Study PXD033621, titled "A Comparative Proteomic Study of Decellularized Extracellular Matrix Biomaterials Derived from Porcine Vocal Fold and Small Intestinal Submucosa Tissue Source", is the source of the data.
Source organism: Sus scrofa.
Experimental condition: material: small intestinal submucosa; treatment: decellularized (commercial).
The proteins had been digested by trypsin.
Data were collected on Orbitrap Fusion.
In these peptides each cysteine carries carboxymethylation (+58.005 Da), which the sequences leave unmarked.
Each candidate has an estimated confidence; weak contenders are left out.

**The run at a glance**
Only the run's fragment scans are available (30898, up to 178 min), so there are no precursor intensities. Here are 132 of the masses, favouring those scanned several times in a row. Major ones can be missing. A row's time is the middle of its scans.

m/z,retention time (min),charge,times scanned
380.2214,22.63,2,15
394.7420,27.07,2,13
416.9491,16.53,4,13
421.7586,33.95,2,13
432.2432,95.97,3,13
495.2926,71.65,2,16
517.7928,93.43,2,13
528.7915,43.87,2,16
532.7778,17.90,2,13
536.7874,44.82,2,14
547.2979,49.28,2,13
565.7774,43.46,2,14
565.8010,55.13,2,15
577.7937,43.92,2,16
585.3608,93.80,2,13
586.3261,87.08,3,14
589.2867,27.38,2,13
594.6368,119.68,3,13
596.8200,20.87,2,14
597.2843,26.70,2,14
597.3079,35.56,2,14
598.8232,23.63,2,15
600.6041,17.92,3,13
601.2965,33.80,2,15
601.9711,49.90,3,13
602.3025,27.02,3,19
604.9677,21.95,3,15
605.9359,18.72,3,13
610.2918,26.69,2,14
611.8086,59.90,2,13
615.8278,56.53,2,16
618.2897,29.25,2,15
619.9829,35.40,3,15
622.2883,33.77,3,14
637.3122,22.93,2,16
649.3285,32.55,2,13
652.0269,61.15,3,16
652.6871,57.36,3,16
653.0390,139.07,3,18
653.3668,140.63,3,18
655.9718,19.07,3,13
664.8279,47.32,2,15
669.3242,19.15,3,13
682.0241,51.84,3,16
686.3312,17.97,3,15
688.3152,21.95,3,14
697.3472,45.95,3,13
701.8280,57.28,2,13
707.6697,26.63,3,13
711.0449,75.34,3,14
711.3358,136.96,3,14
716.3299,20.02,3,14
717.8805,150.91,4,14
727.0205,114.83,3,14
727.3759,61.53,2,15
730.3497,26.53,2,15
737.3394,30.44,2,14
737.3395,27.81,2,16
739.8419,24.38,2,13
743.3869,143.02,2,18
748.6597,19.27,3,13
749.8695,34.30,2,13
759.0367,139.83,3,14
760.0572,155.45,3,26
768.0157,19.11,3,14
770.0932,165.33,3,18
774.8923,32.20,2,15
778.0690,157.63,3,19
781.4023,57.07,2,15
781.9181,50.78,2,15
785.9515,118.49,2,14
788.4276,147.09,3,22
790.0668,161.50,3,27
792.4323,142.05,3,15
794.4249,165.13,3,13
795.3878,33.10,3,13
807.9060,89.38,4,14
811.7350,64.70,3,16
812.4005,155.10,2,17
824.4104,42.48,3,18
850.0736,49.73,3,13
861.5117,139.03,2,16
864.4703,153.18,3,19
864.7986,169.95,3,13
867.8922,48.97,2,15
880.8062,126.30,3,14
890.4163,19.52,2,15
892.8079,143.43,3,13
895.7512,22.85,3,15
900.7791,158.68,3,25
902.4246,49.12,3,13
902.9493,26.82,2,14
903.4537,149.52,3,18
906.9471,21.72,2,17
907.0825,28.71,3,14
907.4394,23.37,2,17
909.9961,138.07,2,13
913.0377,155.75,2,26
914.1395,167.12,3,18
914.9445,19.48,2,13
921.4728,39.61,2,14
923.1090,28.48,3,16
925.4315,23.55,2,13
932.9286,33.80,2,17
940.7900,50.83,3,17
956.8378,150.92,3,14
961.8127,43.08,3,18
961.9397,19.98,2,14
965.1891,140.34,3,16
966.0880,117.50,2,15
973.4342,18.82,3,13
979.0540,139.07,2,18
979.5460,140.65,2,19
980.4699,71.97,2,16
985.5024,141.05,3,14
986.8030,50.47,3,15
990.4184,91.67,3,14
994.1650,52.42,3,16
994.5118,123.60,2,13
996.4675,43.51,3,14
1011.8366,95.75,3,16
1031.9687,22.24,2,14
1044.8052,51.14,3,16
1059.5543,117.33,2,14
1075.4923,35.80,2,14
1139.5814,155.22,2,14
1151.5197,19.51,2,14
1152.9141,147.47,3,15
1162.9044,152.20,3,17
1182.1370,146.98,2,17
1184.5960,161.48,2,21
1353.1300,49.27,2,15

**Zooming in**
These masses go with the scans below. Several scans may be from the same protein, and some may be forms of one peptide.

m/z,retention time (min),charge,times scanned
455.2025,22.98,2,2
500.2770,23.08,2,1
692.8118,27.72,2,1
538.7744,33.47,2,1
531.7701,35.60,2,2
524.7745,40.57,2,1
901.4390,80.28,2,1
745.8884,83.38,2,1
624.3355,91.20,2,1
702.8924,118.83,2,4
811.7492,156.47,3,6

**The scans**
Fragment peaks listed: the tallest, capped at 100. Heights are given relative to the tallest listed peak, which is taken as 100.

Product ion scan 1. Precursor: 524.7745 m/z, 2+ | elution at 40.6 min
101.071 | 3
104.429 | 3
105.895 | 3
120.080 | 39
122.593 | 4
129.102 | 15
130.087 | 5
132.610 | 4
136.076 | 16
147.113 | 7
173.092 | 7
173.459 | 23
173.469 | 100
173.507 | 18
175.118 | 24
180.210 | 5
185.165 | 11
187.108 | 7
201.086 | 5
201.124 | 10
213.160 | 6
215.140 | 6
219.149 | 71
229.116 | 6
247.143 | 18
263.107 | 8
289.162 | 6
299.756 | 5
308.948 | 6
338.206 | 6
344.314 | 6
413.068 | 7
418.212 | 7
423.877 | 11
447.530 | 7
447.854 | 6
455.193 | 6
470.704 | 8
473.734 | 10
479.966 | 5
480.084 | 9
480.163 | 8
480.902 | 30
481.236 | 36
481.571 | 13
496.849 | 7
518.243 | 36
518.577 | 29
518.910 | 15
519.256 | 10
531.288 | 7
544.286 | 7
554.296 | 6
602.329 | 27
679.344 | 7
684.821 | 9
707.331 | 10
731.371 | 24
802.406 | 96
Matched peaks: y1 175.118, y2 289.162, y3 418.212, y4 531.288, y5 602.329, y6 731.371, y7 802.406, b2 247.143, a2 219.149, imm. F 120.080
Interpretation: FVAEALENR
Probability: 99%
Source protein: Gasdermin B (GSDMB, I3LUA2)

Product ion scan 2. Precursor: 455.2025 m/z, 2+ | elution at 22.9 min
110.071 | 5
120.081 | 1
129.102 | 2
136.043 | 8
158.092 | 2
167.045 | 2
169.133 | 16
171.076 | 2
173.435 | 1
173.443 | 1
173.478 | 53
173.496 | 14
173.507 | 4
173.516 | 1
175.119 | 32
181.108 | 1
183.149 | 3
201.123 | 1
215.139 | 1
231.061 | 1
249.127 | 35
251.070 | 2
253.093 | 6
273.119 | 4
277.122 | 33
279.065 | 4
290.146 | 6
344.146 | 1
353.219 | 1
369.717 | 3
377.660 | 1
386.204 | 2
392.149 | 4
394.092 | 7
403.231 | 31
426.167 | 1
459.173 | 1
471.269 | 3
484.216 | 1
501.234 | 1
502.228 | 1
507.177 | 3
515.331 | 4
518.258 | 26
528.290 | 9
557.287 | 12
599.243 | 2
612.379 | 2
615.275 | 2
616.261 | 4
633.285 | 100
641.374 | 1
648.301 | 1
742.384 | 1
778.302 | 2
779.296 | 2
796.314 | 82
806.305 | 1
Matched peaks: y1 175.119, y2 290.146, y3 403.231, y4 518.258, y5 633.285, y6 796.314, b2 277.122, b3 392.149, b4 507.177, y1-NH3 158.092, y2-NH3 273.119, y3-NH3 386.204, y4-NH3 501.234, y5-H2O 615.275, y5-NH3 616.261, y6-H2O 778.302, y6-NH3 779.296, a2 249.127, int. DD 231.061, int. M(+31.99)D-CO 251.070, int. M(+31.99)D 279.065, int. DDL 344.146, int. M(+31.99)DD 394.092, int. DDLD 459.173
Interpretation: LM(+31.99)DDLDR
Probability: 45%
Runners-up: LM(+31.99)DDIDR, probability 45%
The sequence fits with Ile and with Leu.
Source protein: Protein S100-A6 (S100A6, Q2EN75)

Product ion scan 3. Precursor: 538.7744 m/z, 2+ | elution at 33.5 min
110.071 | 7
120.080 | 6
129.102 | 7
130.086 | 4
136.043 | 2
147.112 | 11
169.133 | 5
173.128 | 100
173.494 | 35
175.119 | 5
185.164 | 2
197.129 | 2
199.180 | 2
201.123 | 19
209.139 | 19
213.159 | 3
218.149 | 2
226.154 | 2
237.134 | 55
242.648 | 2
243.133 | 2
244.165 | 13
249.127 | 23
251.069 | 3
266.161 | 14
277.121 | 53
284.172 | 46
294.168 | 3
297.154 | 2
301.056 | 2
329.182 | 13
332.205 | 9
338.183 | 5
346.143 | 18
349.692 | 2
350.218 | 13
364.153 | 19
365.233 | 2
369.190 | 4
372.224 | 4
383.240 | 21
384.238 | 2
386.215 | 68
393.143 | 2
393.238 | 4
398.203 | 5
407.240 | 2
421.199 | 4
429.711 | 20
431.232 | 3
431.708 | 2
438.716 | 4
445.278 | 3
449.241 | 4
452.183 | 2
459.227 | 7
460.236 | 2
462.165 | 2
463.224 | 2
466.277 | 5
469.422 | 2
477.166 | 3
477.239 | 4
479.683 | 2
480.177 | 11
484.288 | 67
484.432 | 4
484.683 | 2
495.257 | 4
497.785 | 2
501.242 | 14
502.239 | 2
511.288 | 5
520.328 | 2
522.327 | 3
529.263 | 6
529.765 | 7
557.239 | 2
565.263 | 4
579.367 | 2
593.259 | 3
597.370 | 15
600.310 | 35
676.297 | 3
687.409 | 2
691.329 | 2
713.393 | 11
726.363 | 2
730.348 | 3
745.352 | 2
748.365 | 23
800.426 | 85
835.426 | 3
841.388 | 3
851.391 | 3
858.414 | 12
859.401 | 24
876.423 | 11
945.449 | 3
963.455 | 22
Matched peaks: y1 175.119, y3 386.215, y4 501.242, y5 600.310, y6 713.393, y7 800.426, y8 963.455, b2 277.121, b3 364.153, b4 477.239, b6 691.329, y3-NH3 369.190, y8-H2O 945.449, b3-H2O 346.143, b4-H2O 459.227, a2 249.127, a4 449.241, precursor-H2O^2 529.765, int. M(+31.99)SIV 463.224
Interpretation: IM(+31.99)SIVDPNR
Probability: 90%
Source protein: a variant or close relative of Alpha-actinin-4 isoform 1 (A0A481CHK3)

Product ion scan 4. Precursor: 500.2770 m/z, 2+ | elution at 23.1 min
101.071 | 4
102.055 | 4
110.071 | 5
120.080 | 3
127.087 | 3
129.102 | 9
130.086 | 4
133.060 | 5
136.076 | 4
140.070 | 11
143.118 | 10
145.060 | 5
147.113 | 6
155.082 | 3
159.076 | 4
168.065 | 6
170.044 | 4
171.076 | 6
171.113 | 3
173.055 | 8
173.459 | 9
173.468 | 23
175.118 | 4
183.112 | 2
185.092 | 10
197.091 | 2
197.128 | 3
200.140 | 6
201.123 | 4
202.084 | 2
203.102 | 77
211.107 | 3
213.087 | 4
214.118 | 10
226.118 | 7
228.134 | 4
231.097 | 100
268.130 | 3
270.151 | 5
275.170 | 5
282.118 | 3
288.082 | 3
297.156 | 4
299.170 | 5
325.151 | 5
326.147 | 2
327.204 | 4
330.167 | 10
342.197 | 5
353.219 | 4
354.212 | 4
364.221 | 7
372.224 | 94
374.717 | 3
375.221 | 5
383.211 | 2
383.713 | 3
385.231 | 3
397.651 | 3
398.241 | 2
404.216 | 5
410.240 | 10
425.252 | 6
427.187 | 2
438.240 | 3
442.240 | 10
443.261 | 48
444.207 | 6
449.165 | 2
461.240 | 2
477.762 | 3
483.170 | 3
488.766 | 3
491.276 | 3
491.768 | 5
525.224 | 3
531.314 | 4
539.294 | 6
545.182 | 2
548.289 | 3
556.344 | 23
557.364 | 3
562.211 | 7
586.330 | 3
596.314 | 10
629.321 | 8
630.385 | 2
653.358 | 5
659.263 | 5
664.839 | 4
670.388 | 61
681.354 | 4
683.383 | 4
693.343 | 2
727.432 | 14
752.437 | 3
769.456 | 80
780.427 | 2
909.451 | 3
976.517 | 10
Matched peaks: y1 147.113, y3 275.170, y4 372.224, y5 443.261, y6 556.344, y7 670.388, y8 769.456, y8^2 385.231, b2 231.097, b3 330.167, b4 444.207, y1-H2O 129.102, y1-NH3 130.086, y2-H2O 200.140, y2-NH3 201.123, y4-H2O 354.212, y7-NH3 653.358, b2-H2O 213.087, a2 203.102, precursor-H2O^2 491.276, precursor-NH3^2 491.768, int. PG-CO 127.087, int. PG 155.082, int. VN 214.118, int. APG 226.118, int. NI 228.134, int. APGA 297.156, int. NIA 299.170, int. VNI 327.204, int. VNIA 398.241, imm. E 102.055
Interpretation: TEVNIAPGAK
Probability: 99%
Source protein: Inter-alpha-trypsin inhibitor heavy chain H2 (ITIH2, O02668)

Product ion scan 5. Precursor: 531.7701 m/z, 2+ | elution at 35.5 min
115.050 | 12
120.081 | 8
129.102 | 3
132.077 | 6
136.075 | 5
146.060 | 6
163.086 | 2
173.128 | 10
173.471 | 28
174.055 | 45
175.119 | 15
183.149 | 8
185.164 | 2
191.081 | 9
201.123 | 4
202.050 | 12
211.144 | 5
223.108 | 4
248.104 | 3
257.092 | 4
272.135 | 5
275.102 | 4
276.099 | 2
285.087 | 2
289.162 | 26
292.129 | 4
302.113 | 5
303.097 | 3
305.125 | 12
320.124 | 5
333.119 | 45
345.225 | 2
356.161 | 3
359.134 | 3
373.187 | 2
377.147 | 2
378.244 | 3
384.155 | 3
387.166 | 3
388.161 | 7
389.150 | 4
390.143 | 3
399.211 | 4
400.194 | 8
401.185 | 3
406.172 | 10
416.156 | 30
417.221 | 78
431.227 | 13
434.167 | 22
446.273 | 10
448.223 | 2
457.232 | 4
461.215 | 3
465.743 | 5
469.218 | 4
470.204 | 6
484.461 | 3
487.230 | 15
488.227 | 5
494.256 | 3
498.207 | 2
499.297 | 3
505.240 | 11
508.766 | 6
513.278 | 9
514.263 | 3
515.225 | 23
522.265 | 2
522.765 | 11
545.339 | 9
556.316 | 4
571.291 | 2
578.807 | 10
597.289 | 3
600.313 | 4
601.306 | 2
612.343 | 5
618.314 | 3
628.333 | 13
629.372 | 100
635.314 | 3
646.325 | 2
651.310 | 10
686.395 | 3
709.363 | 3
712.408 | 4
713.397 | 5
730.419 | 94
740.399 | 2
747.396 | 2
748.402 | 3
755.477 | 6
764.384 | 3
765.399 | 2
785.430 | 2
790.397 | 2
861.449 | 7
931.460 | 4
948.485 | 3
Matched peaks: y1 175.119, y2 289.162, y3 417.221, y5 629.372, y6 730.419, y7 948.485, b2 115.050, b3 333.119, b4 434.167, b6 646.325, y2-NH3 272.135, y3-H2O 399.211, y3-NH3 400.194, y4-NH3 513.278, y5-NH3 612.343, y6-H2O 712.408, y6-NH3 713.397, y7-NH3 931.460, y7-H2O^2 465.743, y8-H2O^2 494.256, b4-H2O 416.156, b5-H2O 515.225, a3 305.125, a4 406.172, precursor-H2O^2 522.765, int. TV-CO 173.128, int. TV 201.123, int. GW(+31.99)-CO 248.104, int. GW(+31.99) 276.099, int. W(+31.99)T-CO 292.129, int. W(+31.99)T-H2O 302.113, int. W(+31.99)T 320.124, int. GW(+31.99)T-H2O 359.134, int. GW(+31.99)T 377.147
Interpretation: GGW(+31.99)TVIQNR
Probability: 90%
Source protein: Fibrinogen beta chain (A0A480TMT6)

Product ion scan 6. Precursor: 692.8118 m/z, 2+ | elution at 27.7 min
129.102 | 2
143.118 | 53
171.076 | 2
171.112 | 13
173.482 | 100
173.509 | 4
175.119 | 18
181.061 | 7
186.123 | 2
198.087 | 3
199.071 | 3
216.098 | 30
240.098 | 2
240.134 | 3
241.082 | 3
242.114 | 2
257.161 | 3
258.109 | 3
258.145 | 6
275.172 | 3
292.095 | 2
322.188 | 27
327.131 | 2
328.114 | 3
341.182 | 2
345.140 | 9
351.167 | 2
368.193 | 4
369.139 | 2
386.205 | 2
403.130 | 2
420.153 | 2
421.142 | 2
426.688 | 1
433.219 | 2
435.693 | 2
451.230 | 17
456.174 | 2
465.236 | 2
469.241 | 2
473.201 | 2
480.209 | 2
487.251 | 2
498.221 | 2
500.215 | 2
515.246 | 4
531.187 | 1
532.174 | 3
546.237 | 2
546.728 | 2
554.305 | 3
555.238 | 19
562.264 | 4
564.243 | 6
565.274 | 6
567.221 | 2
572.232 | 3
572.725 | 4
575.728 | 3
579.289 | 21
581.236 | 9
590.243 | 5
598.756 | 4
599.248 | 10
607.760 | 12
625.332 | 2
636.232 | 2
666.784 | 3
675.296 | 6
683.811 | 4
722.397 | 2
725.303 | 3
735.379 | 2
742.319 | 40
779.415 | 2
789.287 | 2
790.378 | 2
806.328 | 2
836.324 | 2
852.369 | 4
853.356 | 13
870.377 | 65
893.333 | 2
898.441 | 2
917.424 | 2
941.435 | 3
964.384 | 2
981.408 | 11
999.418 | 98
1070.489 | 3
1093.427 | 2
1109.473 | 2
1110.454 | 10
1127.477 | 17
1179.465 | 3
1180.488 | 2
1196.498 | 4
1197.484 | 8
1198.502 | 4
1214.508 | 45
Matched peaks: y1 175.119, y2 322.188, y3 451.230, y4 579.289, y5 742.319, y6 870.377, y6^2 435.693, y7 999.418, y7^2 500.215, y8 1127.477, y8^2 564.243, y9 1214.508, y9^2 607.760, b2 171.112, b3 258.145, b4 386.205, b5 515.246, b7 806.328, y3-H2O 433.219, y4-NH3 562.264, y6-H2O 852.369, y6-NH3 853.356, y6-H2O^2 426.688, y7-H2O 981.408, y8-H2O 1109.473, y8-NH3 1110.454, y8-H2O^2 555.238, y9-H2O 1196.498, y9-NH3 1197.484, y9-H2O^2 598.756, y9-NH3^2 599.248, b3-H2O 240.134, b4-H2O 368.193, b5-NH3 498.221, a2 143.118, a5 487.251, precursor-H2O^2 683.811, int. SQ-H2O 198.087, int. SQ 216.098, int. QE-H2O 240.098, int. QE 258.109, int. QM(+31.99) 292.095, int. SQE-H2O 327.131, int. SQE 345.140, int. EQM(+31.99)-H2O 403.130, int. QM(+31.99)Q 420.153, int. EQM(+31.99) 421.142, int. SQEQ 473.201
Interpretation: GISQEQM(+31.99)QEFR
Probability: 90%
Source protein: Alpha-actinin-4 isoform 1 (A0A481CHK3)

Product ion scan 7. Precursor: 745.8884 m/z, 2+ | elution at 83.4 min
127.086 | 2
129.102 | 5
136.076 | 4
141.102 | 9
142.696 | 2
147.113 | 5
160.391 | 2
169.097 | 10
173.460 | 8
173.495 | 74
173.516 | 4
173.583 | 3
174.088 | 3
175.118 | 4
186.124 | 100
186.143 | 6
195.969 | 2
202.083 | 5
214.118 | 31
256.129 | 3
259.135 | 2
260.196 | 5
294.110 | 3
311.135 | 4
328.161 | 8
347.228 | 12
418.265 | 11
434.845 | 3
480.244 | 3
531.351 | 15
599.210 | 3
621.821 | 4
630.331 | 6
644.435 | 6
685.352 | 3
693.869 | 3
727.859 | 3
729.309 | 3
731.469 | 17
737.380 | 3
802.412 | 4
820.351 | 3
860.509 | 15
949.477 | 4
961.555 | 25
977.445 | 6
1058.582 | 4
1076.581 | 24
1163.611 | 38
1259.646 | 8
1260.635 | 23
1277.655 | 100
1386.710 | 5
Matched peaks: y1 147.113, y2 260.196, y3 347.228, y4 418.265, y5 531.351, y6 644.435, y7 731.469, y8 860.509, y9 961.555, y10 1076.581, y11 1163.611, y12 1277.655, b2 214.118, b3 328.161, y1-H2O 129.102, y12-H2O 1259.646, y12-NH3 1260.635, y12-H2O^2 630.331, b3-NH3 311.135, a2 186.124, precursor-NH3^2 737.380, int. NS-CO 174.088, int. NS 202.083
Interpretation: NVNSDTESILASLK
Probability: 99%
Source protein: Trifunctional enzyme subunit alpha, mitochondrial (HADHA, Q29554)

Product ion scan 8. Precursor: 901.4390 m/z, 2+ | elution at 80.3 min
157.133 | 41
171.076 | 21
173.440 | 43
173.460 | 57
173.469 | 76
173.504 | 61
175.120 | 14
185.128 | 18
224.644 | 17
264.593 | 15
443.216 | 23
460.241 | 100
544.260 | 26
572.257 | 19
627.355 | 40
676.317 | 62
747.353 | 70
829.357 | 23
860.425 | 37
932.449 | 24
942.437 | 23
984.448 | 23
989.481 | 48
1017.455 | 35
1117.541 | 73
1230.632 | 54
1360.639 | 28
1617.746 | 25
Matched peaks: y4 460.241, y6 676.317, y7 747.353, y8 860.425, y9 989.481, y10 1117.541, y11 1230.632, y14 1617.746, b2 185.128, b4 443.216, b5 572.257, b8 942.437, a2 157.133, a5 544.260
Interpretation: AIEEELQEIASEPTDK
Probability: 99%
Source protein: Matrilin-2 (MATN2, A0A287AXD3)

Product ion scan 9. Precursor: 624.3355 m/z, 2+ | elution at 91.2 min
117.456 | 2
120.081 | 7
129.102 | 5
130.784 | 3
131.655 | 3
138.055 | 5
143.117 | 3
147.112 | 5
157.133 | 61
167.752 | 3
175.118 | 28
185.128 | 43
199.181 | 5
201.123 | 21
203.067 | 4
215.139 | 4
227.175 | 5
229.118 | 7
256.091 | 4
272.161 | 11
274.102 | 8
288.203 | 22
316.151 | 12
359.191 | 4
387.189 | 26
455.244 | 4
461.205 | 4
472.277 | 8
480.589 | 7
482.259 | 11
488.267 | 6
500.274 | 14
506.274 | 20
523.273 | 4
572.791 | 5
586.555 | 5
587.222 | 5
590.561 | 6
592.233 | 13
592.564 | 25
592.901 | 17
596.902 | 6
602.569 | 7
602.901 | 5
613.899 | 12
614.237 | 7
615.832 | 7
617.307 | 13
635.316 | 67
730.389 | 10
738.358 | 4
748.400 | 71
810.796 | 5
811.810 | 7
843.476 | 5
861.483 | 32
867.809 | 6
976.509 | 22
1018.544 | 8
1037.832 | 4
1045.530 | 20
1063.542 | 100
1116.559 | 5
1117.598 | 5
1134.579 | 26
Matched peaks: y1 175.118, y2 288.203, y3 506.274, y4 635.316, y5 748.400, y6 861.483, y7 976.509, y8 1063.542, y9 1134.579, b2 185.128, b3 272.161, b4 387.189, b5 500.274, y4-H2O 617.307, y5-H2O 730.389, y6-H2O 843.476, y8-H2O 1045.530, y8-H2O^2 523.273, y9-H2O 1116.559, b5-H2O 482.259, a2 157.133, a4 359.191, a5 472.277, int. LL-CO 199.181, int. DL-CO 201.123, int. SD 203.067, int. LL 227.175, int. DL 229.118, int. ASD-H2O 256.091, int. ASD 274.102, int. SDL 316.151, int. LEW(+31.99) 461.205
Interpretation: LASDLLEW(+31.99)IR
Probability: 90%
Source protein: Alpha-actinin-4 isoform 1 (A0A481CHK3)

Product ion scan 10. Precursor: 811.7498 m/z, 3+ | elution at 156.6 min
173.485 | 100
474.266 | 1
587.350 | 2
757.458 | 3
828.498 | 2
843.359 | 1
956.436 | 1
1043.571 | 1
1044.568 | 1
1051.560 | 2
Matched peaks: y4 474.266, y5 587.350, y7 757.458, y8 828.498, y10 1043.571, b8 843.359, b9 956.436, y10 13C 1044.568
Interpretation: M(+15.99)EGP(+15.99)ADPLISSLFNTAGILVEAR
Probability: 15%
Runners-up: M(+15.99)EGPADP(+15.99)LISSLFNTAGILVEAR, probability 15%; MEGP(+15.99)ADP(+15.99)LISSLFNTAGILVEAR, probability 5%
Localization is not certain.
Source protein: Gasdermin B (GSDMB, I3LUA2), if the peptide is right

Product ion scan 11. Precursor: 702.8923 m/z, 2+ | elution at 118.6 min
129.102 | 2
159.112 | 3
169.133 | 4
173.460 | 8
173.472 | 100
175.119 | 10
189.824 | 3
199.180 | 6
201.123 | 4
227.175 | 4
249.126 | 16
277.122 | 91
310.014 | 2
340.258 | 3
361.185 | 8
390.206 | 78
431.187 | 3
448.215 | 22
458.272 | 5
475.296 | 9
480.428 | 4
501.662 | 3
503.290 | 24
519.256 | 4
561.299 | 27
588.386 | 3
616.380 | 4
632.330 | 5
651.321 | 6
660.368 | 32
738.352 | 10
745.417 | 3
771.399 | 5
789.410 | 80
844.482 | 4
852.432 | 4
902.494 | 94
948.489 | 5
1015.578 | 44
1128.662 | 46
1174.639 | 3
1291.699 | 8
Matched peaks: y1 175.119, y3 361.185, y4 448.215, y5 561.299, y6 660.368, y7 789.410, y8 902.494, y9 1015.578, y10 1128.662, y11 1291.699, b2 277.122, b3 390.206, b4 503.290, b5 616.380, b6 745.417, b7 844.482, y4-NH3 431.187, y7-H2O 771.399, a2 249.126, a4 475.296, int. LL-CO 199.180, int. IS 201.123, int. LL 227.175, int. LLL 340.258
Interpretation: LM(+31.99)LLLEVISGER
Probability: 90%
Source protein: Alpha-actinin-4 isoform 1 (A0A481CHK3)

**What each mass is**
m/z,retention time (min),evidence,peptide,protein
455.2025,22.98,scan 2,LM(+31.99)DDLDR (I or L uncertain),S100A6
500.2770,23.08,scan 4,TEVNIAPGAK,ITIH2
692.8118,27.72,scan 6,GISQEQM(+31.99)QEFR,Alpha-actinin-4 isoform 1 (A0A481CHK3)
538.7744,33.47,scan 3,IM(+31.99)SIVDPNR,a variant or close relative of Alpha-actinin-4 isoform 1 (A0A481CHK3)
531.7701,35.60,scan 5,GGW(+31.99)TVIQNR,Fibrinogen beta chain (A0A480TMT6)
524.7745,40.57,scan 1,FVAEALENR,GSDMB
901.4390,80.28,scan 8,AIEEELQEIASEPTDK,MATN2
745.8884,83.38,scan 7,NVNSDTESILASLK,HADHA
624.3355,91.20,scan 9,LASDLLEW(+31.99)IR,Alpha-actinin-4 isoform 1 (A0A481CHK3)
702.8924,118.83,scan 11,LM(+31.99)LLLEVISGER,Alpha-actinin-4 isoform 1 (A0A481CHK3)
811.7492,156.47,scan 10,M(+15.99)EGP(+15.99)ADPLISSLFNTAGILVEAR (only a guess),"GSDMB, if the peptide is right"

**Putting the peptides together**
- Scans 3, 6, 9 and 11: 4 peptides of Alpha-actinin-4 isoform 1 (A0A481CHK3) or of its close relatives.